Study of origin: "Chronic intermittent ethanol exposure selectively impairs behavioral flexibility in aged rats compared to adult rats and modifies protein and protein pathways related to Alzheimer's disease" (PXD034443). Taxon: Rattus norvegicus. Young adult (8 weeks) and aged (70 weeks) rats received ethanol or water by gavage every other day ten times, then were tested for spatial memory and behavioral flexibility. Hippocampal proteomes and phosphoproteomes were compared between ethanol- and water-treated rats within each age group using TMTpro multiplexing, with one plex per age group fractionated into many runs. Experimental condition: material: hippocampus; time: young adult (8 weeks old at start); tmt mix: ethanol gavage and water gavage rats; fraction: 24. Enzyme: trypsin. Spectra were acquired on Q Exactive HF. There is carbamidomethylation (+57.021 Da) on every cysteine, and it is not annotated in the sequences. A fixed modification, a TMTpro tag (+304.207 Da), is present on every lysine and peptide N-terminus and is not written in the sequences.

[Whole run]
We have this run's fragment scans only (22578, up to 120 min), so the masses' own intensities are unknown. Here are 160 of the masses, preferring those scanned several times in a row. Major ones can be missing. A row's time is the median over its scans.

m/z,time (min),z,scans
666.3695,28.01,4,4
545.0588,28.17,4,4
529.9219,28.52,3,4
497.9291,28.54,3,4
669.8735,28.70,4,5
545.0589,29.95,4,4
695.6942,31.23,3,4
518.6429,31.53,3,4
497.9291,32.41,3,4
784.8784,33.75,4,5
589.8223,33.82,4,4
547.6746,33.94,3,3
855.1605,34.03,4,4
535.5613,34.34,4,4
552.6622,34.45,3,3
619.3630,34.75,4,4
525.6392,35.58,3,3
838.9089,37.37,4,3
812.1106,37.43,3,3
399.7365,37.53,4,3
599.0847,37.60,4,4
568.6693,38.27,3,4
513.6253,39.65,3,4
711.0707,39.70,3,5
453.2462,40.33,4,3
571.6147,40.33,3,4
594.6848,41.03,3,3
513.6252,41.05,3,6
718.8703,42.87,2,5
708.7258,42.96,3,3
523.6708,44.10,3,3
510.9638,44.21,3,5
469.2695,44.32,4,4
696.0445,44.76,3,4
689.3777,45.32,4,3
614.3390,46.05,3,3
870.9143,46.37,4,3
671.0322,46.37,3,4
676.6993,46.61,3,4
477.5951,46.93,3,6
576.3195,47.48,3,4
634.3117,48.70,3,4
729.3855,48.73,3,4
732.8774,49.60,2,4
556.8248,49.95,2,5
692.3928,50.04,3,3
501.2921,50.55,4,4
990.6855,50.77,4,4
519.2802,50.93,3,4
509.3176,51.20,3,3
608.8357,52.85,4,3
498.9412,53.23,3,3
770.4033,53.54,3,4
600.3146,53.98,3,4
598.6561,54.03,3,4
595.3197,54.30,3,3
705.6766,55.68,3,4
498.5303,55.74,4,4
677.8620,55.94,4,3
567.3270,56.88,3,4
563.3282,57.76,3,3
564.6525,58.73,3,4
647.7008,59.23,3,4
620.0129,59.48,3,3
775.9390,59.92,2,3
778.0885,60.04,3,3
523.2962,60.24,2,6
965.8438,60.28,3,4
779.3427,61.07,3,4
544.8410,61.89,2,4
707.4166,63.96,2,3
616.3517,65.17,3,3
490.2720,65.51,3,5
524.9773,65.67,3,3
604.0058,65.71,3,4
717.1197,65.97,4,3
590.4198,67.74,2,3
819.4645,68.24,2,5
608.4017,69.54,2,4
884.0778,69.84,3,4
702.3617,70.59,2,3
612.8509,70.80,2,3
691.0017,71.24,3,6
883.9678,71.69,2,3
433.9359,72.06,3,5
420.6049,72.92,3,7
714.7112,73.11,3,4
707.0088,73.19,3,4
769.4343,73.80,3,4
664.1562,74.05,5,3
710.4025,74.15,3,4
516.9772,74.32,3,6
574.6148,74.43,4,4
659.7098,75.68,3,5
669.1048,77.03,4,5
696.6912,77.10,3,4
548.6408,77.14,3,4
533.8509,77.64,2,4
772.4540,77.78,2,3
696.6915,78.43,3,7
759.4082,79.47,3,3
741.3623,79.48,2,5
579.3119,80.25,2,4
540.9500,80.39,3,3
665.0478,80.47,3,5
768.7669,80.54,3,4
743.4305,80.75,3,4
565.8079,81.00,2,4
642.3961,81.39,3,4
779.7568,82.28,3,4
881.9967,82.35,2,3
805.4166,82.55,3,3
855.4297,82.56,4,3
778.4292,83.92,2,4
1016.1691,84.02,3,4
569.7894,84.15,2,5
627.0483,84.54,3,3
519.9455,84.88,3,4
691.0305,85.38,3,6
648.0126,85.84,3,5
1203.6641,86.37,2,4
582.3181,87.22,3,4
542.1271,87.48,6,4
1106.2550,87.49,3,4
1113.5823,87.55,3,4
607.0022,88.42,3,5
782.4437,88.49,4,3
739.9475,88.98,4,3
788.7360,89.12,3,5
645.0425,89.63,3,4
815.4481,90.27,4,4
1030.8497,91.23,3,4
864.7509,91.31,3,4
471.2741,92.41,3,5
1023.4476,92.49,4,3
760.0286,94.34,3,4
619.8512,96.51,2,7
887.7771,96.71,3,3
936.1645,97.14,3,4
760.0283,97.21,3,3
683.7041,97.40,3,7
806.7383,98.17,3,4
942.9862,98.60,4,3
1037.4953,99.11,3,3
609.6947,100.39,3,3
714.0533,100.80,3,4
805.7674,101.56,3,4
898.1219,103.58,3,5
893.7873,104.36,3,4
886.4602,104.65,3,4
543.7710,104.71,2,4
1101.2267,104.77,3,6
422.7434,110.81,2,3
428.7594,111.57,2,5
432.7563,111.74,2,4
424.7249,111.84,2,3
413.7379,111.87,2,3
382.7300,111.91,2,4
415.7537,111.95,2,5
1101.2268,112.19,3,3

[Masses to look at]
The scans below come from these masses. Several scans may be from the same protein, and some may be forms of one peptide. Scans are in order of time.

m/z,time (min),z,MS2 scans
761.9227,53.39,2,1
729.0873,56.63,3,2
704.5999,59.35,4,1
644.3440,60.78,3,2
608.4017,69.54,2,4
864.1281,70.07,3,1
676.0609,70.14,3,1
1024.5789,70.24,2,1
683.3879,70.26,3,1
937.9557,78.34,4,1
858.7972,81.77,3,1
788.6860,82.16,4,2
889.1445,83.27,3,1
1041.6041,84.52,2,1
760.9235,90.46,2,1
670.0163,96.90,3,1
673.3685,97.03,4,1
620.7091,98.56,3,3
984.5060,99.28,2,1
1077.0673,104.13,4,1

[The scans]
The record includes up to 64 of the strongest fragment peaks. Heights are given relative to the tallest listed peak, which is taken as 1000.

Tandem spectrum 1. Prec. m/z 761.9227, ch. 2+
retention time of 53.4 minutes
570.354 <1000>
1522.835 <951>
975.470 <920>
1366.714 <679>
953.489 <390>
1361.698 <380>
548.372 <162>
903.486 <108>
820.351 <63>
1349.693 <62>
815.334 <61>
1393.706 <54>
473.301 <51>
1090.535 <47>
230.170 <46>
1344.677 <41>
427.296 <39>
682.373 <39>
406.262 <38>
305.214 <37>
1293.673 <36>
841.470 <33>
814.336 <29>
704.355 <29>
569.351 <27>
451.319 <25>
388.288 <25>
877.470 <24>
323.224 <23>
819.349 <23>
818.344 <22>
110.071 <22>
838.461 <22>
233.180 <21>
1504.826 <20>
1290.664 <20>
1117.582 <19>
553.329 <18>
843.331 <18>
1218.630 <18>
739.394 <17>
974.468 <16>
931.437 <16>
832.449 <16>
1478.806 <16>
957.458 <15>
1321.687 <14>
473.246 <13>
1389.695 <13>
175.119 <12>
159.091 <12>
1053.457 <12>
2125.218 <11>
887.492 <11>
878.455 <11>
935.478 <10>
Rank 1: TFEGVDPK, carrying a sodium ion in place of a proton (+21.982 Da) at an undetermined site
Confidence: 90%
Fragment assignments: whole tag at 305.214, b1 at 406.262, y1 at 451.319, y2 at 548.372, b2 at 553.329, b3 at 682.373, b4 at 739.394, b5 at 838.461, y5 at 841.470, y6-NH3 at 953.489, b6-H2O at 957.458, b6 at 975.470, y7 at 1117.582, p at 1522.835

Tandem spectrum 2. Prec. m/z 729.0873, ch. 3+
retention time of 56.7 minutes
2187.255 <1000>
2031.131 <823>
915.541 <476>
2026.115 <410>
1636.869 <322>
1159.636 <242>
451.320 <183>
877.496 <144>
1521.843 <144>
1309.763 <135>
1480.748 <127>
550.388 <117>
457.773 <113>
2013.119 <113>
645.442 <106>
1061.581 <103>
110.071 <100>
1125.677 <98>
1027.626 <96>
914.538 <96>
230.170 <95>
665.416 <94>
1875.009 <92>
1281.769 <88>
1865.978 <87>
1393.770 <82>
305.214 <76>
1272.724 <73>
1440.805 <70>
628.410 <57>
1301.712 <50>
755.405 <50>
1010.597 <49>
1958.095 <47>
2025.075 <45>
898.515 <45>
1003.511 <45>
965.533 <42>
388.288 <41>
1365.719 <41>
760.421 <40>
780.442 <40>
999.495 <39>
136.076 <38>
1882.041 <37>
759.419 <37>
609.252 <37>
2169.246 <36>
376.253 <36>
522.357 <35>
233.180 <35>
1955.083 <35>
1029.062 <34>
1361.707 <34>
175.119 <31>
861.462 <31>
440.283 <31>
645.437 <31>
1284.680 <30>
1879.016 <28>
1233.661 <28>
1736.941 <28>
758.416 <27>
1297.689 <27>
Rank 1: ALRPGDLPPSPDDVK
Confidence: 99%
Fragment assignments: whole tag at 305.214, b1 at 376.253, y1 at 451.320, b6++ at 457.773, y2 at 550.388, b3-NH3 at 628.410, b3 at 645.437, y3 at 665.416, y4 at 780.442, y5 at 877.496, b6 at 914.538, b7-NH3 at 1010.597, b7 at 1027.626, y7 at 1061.581

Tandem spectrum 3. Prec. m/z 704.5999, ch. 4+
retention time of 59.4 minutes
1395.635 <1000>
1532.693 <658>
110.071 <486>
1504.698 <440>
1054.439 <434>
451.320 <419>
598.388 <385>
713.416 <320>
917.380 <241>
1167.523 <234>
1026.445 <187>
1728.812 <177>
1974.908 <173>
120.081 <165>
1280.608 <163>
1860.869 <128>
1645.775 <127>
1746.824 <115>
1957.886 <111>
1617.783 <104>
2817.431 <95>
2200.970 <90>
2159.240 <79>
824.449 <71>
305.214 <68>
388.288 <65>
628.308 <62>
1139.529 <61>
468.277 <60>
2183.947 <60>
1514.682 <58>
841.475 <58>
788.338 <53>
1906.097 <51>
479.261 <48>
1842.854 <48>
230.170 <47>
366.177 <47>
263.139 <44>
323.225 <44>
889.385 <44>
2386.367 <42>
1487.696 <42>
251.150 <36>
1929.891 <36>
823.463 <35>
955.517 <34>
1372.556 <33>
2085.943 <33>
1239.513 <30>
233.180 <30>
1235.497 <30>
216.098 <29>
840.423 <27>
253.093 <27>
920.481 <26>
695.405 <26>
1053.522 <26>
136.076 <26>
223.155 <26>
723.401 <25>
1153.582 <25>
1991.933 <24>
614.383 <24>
Rank 1: YCCEHLLDHITNNQDFK
Confidence: 99%
Fragment assignments: imm(H) at 110.071, imm(F) at 120.081, imm(Y) at 136.076, TN internal at 216.098, HL-CO internal at 223.155, HL internal at 251.150, DH internal at 253.093, whole tag at 305.214, LDH internal at 366.177, y1 at 451.320, b1 at 468.277, HLLD internal at 479.261, y2 at 598.388, b2 at 628.308, y3-H2O at 695.405, y3 at 713.416, b3 at 788.338, y4-H2O at 823.463, y4-NH3 at 824.449, y4 at 841.475, a4 at 889.385, b4 at 917.380, y5 at 955.517, a5 at 1026.445, b5 at 1054.439, a6 at 1139.529, y7-NH3 at 1153.582, b6 at 1167.523, b7 at 1280.608, b8 at 1395.635, a9 at 1504.698, b9-H2O at 1514.682, b9 at 1532.693, a10 at 1617.783, b10 at 1645.775, b11-H2O at 1728.812, b11 at 1746.824, b12-H2O at 1842.854, b12 at 1860.869, b13-NH3 at 1957.886, b13 at 1974.908, b14-NH3 at 2085.943, b15-NH3 at 2200.970

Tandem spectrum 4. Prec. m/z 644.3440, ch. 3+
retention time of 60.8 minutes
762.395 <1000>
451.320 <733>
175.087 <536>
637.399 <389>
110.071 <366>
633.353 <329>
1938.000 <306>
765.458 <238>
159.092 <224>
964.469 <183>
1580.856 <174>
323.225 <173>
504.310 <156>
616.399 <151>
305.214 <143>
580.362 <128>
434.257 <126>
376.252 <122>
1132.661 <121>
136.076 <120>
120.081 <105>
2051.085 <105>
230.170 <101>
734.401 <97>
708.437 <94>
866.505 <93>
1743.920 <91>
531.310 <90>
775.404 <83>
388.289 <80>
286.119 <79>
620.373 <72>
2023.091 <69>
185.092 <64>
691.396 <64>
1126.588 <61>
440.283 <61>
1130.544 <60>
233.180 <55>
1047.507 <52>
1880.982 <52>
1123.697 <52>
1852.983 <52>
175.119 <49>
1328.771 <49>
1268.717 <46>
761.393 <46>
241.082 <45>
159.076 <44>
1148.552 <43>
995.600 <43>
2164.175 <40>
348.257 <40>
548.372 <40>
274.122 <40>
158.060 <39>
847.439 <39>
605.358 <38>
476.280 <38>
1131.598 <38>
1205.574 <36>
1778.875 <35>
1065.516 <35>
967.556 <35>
Rank 1: AQEEW(+15.99)TTGAWK
Confidence: 90%
Fragment assignments: TG internal at 159.076, imm(W) at 159.092, whole tag at 305.214, a1 at 348.257, b1 at 376.252, y1 at 451.320, b2 at 504.310, a3 at 605.358, y2-NH3 at 620.373, b3 at 633.353, y2 at 637.399, y3 at 708.437, a4 at 734.401, b4 at 762.395, y4 at 765.458, y5 at 866.505, b5 at 964.469, y6 at 967.556, b6-H2O at 1047.507, b6 at 1065.516, b7-H2O at 1148.552, b8-H2O at 1205.574

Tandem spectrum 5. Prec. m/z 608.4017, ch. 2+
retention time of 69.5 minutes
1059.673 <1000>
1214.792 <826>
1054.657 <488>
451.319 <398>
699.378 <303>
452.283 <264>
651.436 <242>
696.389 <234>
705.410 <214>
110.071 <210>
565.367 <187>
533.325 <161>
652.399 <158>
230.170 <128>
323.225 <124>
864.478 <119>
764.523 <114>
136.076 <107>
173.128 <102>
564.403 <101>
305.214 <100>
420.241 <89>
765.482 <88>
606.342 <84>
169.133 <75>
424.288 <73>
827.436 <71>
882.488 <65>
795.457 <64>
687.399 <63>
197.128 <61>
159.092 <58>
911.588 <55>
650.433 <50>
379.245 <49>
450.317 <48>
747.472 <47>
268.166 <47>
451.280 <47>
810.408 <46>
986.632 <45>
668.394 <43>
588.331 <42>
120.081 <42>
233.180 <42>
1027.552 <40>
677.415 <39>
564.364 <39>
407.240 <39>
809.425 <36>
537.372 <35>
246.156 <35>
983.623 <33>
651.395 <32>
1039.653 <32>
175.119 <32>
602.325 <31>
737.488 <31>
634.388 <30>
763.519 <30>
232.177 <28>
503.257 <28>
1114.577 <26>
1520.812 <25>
Rank 1: no confident match

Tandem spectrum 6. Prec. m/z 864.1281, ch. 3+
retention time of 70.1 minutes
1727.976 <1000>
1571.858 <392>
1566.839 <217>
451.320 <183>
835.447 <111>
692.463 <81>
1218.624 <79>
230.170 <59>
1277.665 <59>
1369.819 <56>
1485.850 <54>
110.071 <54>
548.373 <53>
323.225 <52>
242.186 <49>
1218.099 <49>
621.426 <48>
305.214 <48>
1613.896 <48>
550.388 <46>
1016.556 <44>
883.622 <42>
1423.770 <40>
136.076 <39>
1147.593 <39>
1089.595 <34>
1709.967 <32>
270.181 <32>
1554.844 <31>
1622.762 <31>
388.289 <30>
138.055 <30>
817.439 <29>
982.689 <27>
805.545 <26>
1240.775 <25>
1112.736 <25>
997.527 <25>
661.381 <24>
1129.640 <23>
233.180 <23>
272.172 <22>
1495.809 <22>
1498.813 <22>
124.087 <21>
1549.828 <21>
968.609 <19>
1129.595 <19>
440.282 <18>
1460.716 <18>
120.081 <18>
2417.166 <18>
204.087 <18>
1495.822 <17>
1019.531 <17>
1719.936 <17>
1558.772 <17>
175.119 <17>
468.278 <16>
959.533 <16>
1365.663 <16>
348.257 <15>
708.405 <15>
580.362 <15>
Rank 1: ALGDSSPSQAM(+15.99)QEYIAAVK
Confidence: 99%
Fragment assignments: imm(Y) at 136.076, whole tag at 305.214, a1 at 348.257, y1 at 451.320, y2 at 550.388, y3 at 621.426, b4 at 661.381, y4 at 692.463, y5 at 805.545, b6-H2O at 817.439, b6 at 835.447, y6 at 968.609, b8 at 1019.531, b9 at 1147.593, b10 at 1218.624, b11 at 1365.663, b13-CH4SO at 1558.772, b13 at 1622.762

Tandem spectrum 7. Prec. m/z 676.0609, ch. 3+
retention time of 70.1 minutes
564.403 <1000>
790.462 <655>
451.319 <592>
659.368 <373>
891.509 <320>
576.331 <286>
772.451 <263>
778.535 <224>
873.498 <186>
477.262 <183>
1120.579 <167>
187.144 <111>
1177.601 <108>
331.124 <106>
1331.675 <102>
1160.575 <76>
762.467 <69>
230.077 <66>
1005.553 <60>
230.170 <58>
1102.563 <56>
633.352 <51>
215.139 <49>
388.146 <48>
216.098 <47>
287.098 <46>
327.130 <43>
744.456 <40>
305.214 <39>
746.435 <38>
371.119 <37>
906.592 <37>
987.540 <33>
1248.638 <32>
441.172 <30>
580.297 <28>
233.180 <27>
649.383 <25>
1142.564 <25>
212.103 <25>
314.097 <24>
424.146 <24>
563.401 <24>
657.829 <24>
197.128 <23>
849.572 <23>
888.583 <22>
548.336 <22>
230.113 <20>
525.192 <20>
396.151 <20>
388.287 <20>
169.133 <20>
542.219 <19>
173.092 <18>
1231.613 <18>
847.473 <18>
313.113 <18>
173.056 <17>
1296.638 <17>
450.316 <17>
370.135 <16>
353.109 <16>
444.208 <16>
Rank 1: GDVTITNDGATILK
Confidence: 99%
Fragment assignments: DG internal at 173.056, AT internal at 173.092, TI-CO internal at 187.144, TI-H2O internal at 197.128, GAT-H2O internal at 212.103, TI internal at 215.139, TN internal at 216.098, ND internal at 230.077, GAT internal at 230.113, NDG internal at 287.098, whole tag at 305.214, TND-H2O internal at 313.113, TND internal at 331.124, TNDG internal at 388.146, ITND internal at 444.208, y1 at 451.319, b2 at 477.262, a3 at 548.336, y2 at 564.403, b3 at 576.331, b4-H2O at 659.368, a5 at 762.467, b5-H2O at 772.451, y4 at 778.535, b5 at 790.462, y5 at 849.572, b6-H2O at 873.498, y6-H2O at 888.583, b6 at 891.509, y6 at 906.592, b7-H2O at 987.540, b7 at 1005.553, b8-H2O at 1102.563, b8 at 1120.579, b9-NH3 at 1160.575, b9 at 1177.601, b10-NH3 at 1231.613, b10 at 1248.638, b11-H2O at 1331.675

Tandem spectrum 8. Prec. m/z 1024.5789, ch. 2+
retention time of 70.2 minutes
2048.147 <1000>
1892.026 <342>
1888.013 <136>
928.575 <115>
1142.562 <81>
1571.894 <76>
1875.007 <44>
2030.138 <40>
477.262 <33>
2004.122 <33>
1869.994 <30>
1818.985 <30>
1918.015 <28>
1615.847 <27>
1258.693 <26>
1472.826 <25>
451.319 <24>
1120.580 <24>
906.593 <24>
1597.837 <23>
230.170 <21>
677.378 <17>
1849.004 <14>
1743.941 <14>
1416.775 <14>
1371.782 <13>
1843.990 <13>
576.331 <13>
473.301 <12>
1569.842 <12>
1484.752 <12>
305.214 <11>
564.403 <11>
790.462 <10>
Relative to scan 7, this peptide measures about 21.98 Da heavier. Recurring here: scan 7's b2, b3, b5, y1, y2 and y6. Moved by the same mass: that scan's b8 to 1142.562.
Rank 1: GDVTITNDGATILK plus a sodium ion in place of a proton (+21.982 Da), site not determined
Confidence: 90%
Fragment assignments: whole tag at 305.214, y1 at 451.319, b2 at 477.262, y2 at 564.403, b3 at 576.331, b4 at 677.378, b5 at 790.462, y6 at 906.593, b8 at 1142.562, y9 at 1258.693, y10 at 1371.782, y11 at 1472.826, b12 at 1484.752, a13 at 1569.842, y12 at 1571.894, b13 at 1597.837, p at 2048.147

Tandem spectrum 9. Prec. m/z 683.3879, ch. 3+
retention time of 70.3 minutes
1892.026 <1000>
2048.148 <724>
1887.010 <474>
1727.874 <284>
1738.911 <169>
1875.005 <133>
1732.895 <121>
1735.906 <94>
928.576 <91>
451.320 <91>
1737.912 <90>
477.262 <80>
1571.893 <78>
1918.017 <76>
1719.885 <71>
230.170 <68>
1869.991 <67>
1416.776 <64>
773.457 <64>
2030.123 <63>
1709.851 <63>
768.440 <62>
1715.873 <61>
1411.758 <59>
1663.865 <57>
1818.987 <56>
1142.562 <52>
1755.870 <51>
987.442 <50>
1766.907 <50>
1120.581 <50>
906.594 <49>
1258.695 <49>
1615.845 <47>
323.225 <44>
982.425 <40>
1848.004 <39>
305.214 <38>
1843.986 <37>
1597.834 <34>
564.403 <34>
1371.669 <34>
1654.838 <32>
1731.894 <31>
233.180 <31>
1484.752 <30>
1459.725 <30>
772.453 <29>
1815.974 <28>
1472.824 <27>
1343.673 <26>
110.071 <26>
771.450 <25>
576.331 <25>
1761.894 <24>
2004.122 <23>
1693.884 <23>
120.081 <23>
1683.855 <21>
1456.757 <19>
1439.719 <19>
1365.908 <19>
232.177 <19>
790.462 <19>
Rank 1: GDVTITNDGATILK with a sodium ion in place of a proton (+21.982 Da); the site is not settled
Confidence: 40%
Alternatives: another sequence or form - 60%
Fragment assignments: whole tag at 305.214, y1 at 451.320, b2 at 477.262, y2 at 564.403, b3 at 576.331, b5-H2O at 772.453, b5 at 790.462, y6 at 906.594, b8 at 1142.562, y9 at 1258.695, a11 at 1343.673, b11 at 1371.669, a12 at 1456.757, y11 at 1472.824, b12 at 1484.752, y12 at 1571.893, b13 at 1597.834, p at 2048.148

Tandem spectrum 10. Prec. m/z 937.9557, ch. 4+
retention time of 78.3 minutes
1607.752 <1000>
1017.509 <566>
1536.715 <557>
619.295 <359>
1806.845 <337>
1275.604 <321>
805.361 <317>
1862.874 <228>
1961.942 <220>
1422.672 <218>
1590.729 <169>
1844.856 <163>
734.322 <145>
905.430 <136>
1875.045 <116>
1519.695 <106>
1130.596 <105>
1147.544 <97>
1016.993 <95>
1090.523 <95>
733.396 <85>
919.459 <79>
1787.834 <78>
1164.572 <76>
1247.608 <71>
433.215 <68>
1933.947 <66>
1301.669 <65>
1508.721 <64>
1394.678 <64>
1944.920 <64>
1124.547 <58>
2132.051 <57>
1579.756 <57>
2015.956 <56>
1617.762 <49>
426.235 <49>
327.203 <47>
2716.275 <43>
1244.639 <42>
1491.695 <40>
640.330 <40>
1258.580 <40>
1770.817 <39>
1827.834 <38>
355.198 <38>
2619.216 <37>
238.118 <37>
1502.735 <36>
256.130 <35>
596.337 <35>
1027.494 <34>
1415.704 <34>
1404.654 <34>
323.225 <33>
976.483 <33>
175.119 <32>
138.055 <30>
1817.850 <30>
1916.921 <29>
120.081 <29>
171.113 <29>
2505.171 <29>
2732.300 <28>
Rank 1: FGSHGEGNGQFNAPTGVAVDSNGNIIVADWGNSR
Confidence: 99%
Fragment assignments: imm(F) at 120.081, VA internal at 171.113, y1 at 175.119, PTG-H2O internal at 238.118, PTG internal at 256.130, GVAV internal at 327.203, PTGV internal at 355.198, PTGVA internal at 426.235, y4 at 433.215, b3 at 596.337, y5 at 619.295, b4 at 733.396, y6 at 734.322, y7 at 805.361, b6 at 919.459, b7 at 976.483, b18++ at 1016.993, y9 at 1017.509, b8 at 1090.523, y10 at 1130.596, b9 at 1147.544, y11 at 1244.639, a10 at 1247.608, b10-NH3 at 1258.580, b10 at 1275.604, y12 at 1301.669, a11 at 1394.678, b11-H2O at 1404.654, y13 at 1415.704, b11 at 1422.672, y14 at 1502.735, y30++ at 1508.721, b12-NH3 at 1519.695, b12 at 1536.715, a13 at 1579.756, b13-NH3 at 1590.729, b13 at 1607.752, y15 at 1617.762, b16-H2O at 1844.856, b16 at 1862.874, a17 at 1933.947, b17-NH3 at 1944.920, b17 at 1961.942, b18-NH3 at 2015.956, b19 at 2132.051, b23 at 2505.171, b24 at 2619.216, b25 at 2732.300

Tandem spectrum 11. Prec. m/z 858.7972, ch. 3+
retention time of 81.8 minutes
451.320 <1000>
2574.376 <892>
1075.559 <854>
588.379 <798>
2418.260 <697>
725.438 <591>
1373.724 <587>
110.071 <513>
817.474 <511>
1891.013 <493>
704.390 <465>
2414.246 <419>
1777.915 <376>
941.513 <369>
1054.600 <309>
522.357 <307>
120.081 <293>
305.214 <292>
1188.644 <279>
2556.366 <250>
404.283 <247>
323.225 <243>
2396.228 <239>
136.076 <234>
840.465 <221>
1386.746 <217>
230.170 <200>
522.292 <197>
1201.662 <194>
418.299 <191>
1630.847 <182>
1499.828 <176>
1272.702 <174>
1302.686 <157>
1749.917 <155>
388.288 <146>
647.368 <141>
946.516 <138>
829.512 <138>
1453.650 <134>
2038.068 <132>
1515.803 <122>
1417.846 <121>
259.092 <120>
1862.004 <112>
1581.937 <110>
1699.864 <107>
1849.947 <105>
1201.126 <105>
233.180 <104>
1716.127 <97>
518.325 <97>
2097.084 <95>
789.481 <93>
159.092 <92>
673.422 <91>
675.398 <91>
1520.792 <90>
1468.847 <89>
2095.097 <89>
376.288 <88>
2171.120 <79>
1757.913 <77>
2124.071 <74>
Rank 1: VNEGLEEINAFLTDHHK
Confidence: 99%
Fragment assignments: imm(H) at 110.071, imm(F) at 120.081, EE internal at 259.092, whole tag at 305.214, a1 at 376.288, b1 at 404.283, y1 at 451.320, b2 at 518.325, y2 at 588.379, b3 at 647.368, b4 at 704.390, y3 at 725.438, a5 at 789.481, b5 at 817.474, y4 at 840.465, y5 at 941.513, b6 at 946.516, y6 at 1054.600, b7 at 1075.559, b8 at 1188.644, y7 at 1201.662, y8 at 1272.702, b9 at 1302.686, b10 at 1373.724, y9 at 1386.746, y10 at 1499.828, b11 at 1520.792, y12 at 1757.913, b14 at 1849.947, b16 at 2124.071, y16 at 2171.120, p at 2574.376

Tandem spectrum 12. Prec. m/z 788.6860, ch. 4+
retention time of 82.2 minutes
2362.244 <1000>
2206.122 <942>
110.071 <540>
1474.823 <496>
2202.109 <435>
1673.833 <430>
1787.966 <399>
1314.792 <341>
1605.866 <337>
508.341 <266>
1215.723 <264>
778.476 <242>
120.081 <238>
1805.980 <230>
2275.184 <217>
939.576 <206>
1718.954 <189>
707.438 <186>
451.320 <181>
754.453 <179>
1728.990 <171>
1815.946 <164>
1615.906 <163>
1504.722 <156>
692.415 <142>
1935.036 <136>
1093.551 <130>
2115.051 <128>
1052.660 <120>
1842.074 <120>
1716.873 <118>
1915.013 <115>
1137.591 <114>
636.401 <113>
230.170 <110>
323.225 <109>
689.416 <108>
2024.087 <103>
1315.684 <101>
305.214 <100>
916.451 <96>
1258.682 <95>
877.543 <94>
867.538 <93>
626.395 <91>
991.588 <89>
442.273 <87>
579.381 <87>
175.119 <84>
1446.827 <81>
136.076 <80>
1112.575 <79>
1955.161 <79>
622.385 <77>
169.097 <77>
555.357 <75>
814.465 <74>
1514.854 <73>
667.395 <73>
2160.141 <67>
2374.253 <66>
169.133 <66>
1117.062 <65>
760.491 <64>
Rank 1: KSDIYVCMISFAHNVAAQGK
Confidence: 99%
Fragment assignments: imm(H) at 110.071, imm(F) at 120.081, imm(Y) at 136.076, whole tag at 305.214, y1 at 451.320, y2 at 508.341, y3 at 636.401, y4 at 707.438, y5 at 778.476, y6 at 877.543, b3 at 939.576, y7 at 991.588, b4 at 1052.660, b5 at 1215.723, b6 at 1314.792, a7 at 1446.827, b7 at 1474.823, b8 at 1605.866, b9 at 1718.954, b10-H2O at 1787.966, b10 at 1805.980, b11-H2O at 1935.036, b12 at 2024.087, b14 at 2275.184, b15 at 2374.253

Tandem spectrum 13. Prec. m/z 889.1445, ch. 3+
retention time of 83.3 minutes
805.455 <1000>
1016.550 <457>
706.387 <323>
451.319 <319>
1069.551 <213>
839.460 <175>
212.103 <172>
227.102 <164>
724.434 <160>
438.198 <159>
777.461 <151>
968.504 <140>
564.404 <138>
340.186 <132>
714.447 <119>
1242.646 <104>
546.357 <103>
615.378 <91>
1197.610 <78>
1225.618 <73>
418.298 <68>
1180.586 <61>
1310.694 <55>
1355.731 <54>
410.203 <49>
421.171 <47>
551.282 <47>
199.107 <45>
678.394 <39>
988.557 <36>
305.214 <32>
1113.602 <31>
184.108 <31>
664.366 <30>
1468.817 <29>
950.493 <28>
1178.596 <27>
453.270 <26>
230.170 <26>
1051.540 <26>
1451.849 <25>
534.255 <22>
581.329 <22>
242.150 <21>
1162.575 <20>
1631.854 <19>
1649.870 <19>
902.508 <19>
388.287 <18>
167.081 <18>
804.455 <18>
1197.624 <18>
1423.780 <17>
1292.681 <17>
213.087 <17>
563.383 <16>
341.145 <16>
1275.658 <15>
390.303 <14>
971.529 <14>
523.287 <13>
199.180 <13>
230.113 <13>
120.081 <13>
Rank 1: LQCVPNPELLQTEDCLK
Confidence: 99%
Fragment assignments: PN-CO internal at 184.108, PE-CO internal at 199.107, PN internal at 212.103, PE internal at 227.102, QT internal at 230.113, LQ internal at 242.150, whole tag at 305.214, PEL internal at 340.186, NPE internal at 341.145, a1 at 390.303, b1 at 418.298, PNPE internal at 438.198, y1 at 451.319, PELL internal at 453.270, b2 at 546.357, PNPEL internal at 551.282, y2 at 564.404, PELLQ internal at 581.329, PNPELL internal at 664.366, a3 at 678.394, b3 at 706.387, y3 at 724.434, a4 at 777.461, b4 at 805.455, y4 at 839.460, b5 at 902.508, y5-H2O at 950.493, y5 at 968.504, a6 at 988.557, b6 at 1016.550, y6-H2O at 1051.540, y6 at 1069.551, b7 at 1113.602, y7-NH3 at 1180.586, y7 at 1197.610, b8-NH3 at 1225.618, b8 at 1242.646, y8-H2O at 1292.681, y8 at 1310.694, b9 at 1355.731, y9 at 1423.780, b10 at 1468.817, y11-H2O at 1631.854, y11 at 1649.870

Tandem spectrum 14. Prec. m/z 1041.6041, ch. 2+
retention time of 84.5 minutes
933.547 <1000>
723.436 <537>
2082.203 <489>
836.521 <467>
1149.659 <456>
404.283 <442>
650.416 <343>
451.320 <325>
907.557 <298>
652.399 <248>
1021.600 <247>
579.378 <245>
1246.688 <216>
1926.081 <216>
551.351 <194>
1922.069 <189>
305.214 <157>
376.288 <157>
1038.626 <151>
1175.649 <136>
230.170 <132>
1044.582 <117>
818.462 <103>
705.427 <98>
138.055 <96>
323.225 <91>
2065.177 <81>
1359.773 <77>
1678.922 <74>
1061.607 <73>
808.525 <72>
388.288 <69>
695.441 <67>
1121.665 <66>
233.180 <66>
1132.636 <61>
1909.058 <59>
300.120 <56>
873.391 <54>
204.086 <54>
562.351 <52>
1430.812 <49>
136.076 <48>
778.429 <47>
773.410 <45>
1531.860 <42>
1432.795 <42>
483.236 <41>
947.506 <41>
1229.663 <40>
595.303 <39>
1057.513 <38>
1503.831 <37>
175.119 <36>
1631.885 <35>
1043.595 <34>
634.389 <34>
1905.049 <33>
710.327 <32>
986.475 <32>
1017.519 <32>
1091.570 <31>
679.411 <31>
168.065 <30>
Rank 1: VFTAIANQPWAQK
Confidence: 99%
Fragment assignments: whole tag at 305.214, a1 at 376.288, b1 at 404.283, y1 at 451.320, QPWA internal at 483.236, b2 at 551.351, y2-NH3 at 562.351, y2 at 579.378, b3-H2O at 634.389, y3 at 650.416, b3 at 652.399, a4 at 695.441, b4-H2O at 705.427, b4 at 723.436, a5 at 808.525, b5 at 836.521, b6 at 907.557, y5 at 933.547, b7 at 1021.600, y6-NH3 at 1044.582, y6 at 1061.607, a8 at 1121.665, b8-NH3 at 1132.636, b8 at 1149.659, y7 at 1175.649, y9 at 1359.773, y10 at 1430.812, b10 at 1432.795, b11 at 1503.831, y11 at 1531.860, b12 at 1631.885, y12 at 1678.922, p at 2082.203

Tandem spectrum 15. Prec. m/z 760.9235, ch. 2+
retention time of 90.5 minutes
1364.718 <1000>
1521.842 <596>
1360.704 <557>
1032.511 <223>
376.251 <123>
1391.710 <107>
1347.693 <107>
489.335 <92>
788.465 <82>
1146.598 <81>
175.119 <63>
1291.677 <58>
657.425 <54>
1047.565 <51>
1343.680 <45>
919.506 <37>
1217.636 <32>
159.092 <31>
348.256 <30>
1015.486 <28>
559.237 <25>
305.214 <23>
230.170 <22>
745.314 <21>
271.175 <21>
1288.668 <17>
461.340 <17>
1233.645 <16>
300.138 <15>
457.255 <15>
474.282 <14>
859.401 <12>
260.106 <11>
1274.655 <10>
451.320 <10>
Rank 1: ALPAMMQWIR
Confidence: 99%
Fragment assignments: imm(W) at 159.092, y1 at 175.119, y2-NH3 at 271.175, PAM internal at 300.138, whole tag at 305.214, a1 at 348.256, b1 at 376.251, y3-NH3 at 457.255, a2 at 461.340, y3 at 474.282, b2 at 489.335, PAMMQ internal at 559.237, b4 at 657.425, PAMMQW internal at 745.314, b5 at 788.465, b6 at 919.506, y8-NH3 at 1015.486, y8 at 1032.511, b7 at 1047.565, b8 at 1233.645

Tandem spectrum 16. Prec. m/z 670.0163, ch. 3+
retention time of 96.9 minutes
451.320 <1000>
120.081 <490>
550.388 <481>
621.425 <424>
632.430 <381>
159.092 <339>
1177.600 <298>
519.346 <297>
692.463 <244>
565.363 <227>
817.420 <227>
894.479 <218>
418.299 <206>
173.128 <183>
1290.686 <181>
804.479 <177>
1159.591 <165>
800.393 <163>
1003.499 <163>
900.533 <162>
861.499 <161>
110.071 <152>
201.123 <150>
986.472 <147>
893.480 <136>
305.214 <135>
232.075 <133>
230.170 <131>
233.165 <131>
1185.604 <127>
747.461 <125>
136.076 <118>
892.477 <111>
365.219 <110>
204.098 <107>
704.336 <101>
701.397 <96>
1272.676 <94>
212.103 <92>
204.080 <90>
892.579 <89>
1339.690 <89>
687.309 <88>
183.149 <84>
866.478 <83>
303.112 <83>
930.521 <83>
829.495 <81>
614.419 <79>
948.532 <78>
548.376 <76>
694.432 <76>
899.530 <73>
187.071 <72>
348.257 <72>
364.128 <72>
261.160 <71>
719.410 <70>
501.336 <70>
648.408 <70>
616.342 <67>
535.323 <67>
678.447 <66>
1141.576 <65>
Rank 1: no reliable match

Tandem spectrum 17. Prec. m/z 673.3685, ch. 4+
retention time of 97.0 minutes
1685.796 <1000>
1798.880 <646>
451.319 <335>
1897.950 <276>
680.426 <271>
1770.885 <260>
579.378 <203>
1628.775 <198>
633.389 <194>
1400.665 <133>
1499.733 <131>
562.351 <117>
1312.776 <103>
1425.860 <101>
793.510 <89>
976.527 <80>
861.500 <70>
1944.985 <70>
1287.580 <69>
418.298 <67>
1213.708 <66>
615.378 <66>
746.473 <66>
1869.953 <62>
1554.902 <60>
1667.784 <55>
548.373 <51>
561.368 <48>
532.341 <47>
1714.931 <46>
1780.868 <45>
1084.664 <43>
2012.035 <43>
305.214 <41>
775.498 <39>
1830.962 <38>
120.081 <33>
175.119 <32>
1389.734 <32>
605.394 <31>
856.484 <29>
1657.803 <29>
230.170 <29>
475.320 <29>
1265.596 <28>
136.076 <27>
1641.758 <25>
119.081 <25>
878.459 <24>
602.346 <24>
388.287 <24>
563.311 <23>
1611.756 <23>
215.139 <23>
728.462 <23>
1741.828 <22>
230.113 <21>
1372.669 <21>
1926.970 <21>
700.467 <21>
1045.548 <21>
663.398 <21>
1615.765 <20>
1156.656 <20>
Rank 1: LGGTIDDCELVEGLVLTQK plus a sodium ion in place of a proton (+21.982 Da), site not determined
Confidence: 90%
Fragment assignments: TI internal at 215.139, TQ internal at 230.113, whole tag at 305.214, b1 at 418.298, y1 at 451.319, b2 at 475.320, b3 at 532.341, y2-H2O at 561.368, y2-NH3 at 562.351, y2 at 579.378, a4 at 605.394, b4-H2O at 615.378, b4 at 633.389, y3-NH3 at 663.398, y3 at 680.426, b5-H2O at 728.462, b5 at 746.473, y4-H2O at 775.498, y4 at 793.510, b6 at 861.500, b7 at 976.527, y8 at 1213.708, b9 at 1265.596, y9 at 1312.776, y10 at 1425.860, y11 at 1554.902, b12 at 1628.775, a13 at 1657.803, b13-H2O at 1667.784, b13 at 1685.796, y12 at 1714.931, a14 at 1770.885, b14-H2O at 1780.868, b14 at 1798.880, a15 at 1869.953, b15 at 1897.950, y14-H2O at 1926.970, y14 at 1944.985

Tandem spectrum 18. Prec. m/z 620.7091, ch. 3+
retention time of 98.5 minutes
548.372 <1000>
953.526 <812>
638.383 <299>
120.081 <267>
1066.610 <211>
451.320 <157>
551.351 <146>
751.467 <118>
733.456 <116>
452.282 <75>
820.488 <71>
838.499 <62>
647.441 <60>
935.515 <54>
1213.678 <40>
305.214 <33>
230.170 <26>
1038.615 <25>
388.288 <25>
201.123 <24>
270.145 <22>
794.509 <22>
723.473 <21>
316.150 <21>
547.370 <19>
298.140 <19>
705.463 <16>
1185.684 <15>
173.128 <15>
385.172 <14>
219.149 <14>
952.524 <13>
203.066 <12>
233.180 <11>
Rank 1: FVSISDLFVPK
Confidence: 99%
Fragment assignments: imm(F) at 120.081, SI-CO internal at 173.128, SI internal at 201.123, SD internal at 203.066, ISD-H2O internal at 298.140, whole tag at 305.214, ISD internal at 316.150, y1 at 451.320, b1 at 452.282, y2 at 548.372, b2 at 551.351, b3 at 638.383, y3 at 647.441, a4 at 723.473, b4-H2O at 733.456, b4 at 751.467, y4 at 794.509, b5-H2O at 820.488, b5 at 838.499, b6-H2O at 935.515, b6 at 953.526, a7 at 1038.615, b7 at 1066.610, a8 at 1185.684, b8 at 1213.678

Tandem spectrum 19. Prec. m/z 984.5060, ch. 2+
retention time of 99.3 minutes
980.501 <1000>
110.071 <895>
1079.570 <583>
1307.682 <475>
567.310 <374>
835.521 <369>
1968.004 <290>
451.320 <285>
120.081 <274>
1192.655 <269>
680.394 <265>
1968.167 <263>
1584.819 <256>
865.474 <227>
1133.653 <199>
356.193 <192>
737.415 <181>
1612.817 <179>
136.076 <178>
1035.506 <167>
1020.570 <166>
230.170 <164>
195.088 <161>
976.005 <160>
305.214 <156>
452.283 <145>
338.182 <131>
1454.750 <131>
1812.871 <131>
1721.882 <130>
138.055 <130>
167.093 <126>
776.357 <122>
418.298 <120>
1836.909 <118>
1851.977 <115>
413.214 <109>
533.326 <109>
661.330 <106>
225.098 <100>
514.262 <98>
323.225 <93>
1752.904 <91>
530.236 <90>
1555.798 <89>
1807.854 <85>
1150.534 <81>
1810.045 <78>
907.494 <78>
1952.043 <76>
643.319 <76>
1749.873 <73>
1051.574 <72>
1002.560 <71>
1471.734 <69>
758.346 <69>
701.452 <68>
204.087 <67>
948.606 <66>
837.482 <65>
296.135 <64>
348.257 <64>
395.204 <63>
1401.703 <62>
Rank 1: FDLGQDVIDFTGHSL
Confidence: 99%
Fragment assignments: imm(H) at 110.071, imm(F) at 120.081, GH-CO internal at 167.093, GH internal at 195.088, HS internal at 225.098, TGH internal at 296.135, whole tag at 305.214, y3-H2O at 338.182, y3 at 356.193, y4-H2O at 395.204, y4 at 413.214, b1 at 452.283, y5 at 514.262, b2 at 567.310, y6-H2O at 643.319, y6 at 661.330, b3 at 680.394, b4 at 737.415, y7-H2O at 758.346, y7 at 776.357, a5 at 837.482, b5 at 865.474, b6 at 980.501, a7 at 1051.574, b7 at 1079.570, b8 at 1192.655, b9 at 1307.682, y13 at 1401.703, b10 at 1454.750, b11 at 1555.798, a12 at 1584.819, b12 at 1612.817, a13 at 1721.882, b13 at 1749.873, b14 at 1836.909, p at 1968.004

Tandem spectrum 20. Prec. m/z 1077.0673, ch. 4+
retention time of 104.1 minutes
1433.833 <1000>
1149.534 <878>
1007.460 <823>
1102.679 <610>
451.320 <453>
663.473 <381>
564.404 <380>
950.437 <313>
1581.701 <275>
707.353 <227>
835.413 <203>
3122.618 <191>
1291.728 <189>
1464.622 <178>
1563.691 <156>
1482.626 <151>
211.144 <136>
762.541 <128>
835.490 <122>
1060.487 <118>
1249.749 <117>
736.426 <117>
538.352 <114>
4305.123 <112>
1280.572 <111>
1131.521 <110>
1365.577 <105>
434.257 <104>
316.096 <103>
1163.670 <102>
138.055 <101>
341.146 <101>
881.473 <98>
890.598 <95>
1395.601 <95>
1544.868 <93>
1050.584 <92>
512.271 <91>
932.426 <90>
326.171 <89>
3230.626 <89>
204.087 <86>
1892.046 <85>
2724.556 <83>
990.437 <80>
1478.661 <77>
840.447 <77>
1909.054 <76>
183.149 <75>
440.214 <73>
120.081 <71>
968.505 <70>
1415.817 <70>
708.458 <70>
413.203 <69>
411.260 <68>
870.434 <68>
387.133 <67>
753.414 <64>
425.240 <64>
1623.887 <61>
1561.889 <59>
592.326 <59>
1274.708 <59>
Rank 1: ETGDQDGAAMDSVPLISPLDVSQLQPSFPDQVVIK
Confidence: 99%
Fragment assignments: imm(F) at 120.081, PL-CO internal at 183.149, PL internal at 211.144, PLD internal at 326.171, PDQ internal at 341.146, PLIS internal at 411.260, SPLD internal at 413.203, PLDV internal at 425.240, b1 at 434.257, PDQV internal at 440.214, y1 at 451.320, PLDVS internal at 512.271, y2 at 564.404, b3 at 592.326, y3 at 663.473, b4 at 707.353, y4 at 762.541, b5 at 835.413, y5 at 890.598, b6-H2O at 932.426, b6 at 950.437, b7-NH3 at 990.437, b7 at 1007.460, b8-H2O at 1060.487, y7 at 1102.679, b9-H2O at 1131.521, b9 at 1149.534, y8 at 1249.749, b10 at 1280.572, b11 at 1395.601, y10-H2O at 1415.817, y10 at 1433.833, b12-H2O at 1464.622, b12 at 1482.626, y11-NH3 at 1544.868, y11 at 1561.889, b13-H2O at 1563.691, b13 at 1581.701, y22 at 2724.556

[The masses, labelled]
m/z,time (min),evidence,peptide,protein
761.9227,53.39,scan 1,TFEGVDPK with a sodium ion in place of a proton (+21.982 Da) (unlocalised),Gdi2
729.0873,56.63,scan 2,ALRPGDLPPSPDDVK,Trim3
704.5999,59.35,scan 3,YCCEHLLDHITNNQDFK,Ppm1a
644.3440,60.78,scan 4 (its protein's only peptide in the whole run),AQEEW(+15.99)TTGAWK,Scamp5 (rests on one peptide)
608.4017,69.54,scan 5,no label,-
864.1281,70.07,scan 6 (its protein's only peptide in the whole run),ALGDSSPSQAM(+15.99)QEYIAAVK,Acbd6 (rests on one peptide)
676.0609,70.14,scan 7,GDVTITNDGATILK,Cct4 (or a close relative)
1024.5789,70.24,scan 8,"GDVTITNDGATILK, carrying a sodium ion in place of a proton (+21.982 Da) at an undetermined site",Cct4 (or a close relative)
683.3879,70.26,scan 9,"GDVTITNDGATILK and a sodium ion in place of a proton (+21.982 Da), position not fixed by the fragments (only a guess)","Cct4 (or a close relative), if the peptide is right"
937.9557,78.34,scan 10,FGSHGEGNGQFNAPTGVAVDSNGNIIVADWGNSR,Trim3
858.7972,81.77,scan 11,VNEGLEEINAFLTDHHK,Plcxd3
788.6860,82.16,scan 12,KSDIYVCMISFAHNVAAQGK,Gdi2
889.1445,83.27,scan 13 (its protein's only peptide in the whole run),LQCVPNPELLQTEDCLK,Vac14 (rests on one peptide)
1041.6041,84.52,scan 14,VFTAIANQPWAQK,Psmd5
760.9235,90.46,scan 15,ALPAMMQWIR,Plcxd3
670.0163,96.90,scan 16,no label,-
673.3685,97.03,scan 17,LGGTIDDCELVEGLVLTQK with a sodium ion in place of a proton (+21.982 Da); the site is not settled,Cct4
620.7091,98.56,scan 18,FVSISDLFVPK,Gdi2
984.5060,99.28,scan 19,FDLGQDVIDFTGHSL,Gdi2
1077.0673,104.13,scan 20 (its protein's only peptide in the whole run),ETGDQDGAAMDSVPLISPLDVSQLQPSFPDQVVIK,Caly (rests on one peptide)

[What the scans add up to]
- Scans 1, 12, 18 and 19: 4 peptides of Rab GDP dissociation inhibitor beta (Gdi2, P50399). These scans cover residues 157-164, 175-189, 329-348 and 380-390 of its 445 residues.
- Scans 2 and 10: 2 peptides of RING-type E3 ubiquitin transferase (Trim3, G3V8D6). These scans cover residues 424-438 and 665-698 of its 750 residues.
- Scans 7, 8 and 17: 2 peptides of T-complex protein 1 subunit delta (Cct4, Q7TPB1). These scans cover residues 66-79 and 214-232 of its 539 residues. 1 of the peptides could also come from a close relative. Scan 9 may belong here too.
- Scans 11 and 15: 2 peptides of Phosphatidylinositol-specific phospholipase C, X domain containing 3 (Plcxd3, D4A1H2). These scans cover residues 121-137 and 272-281 of its 321 residues.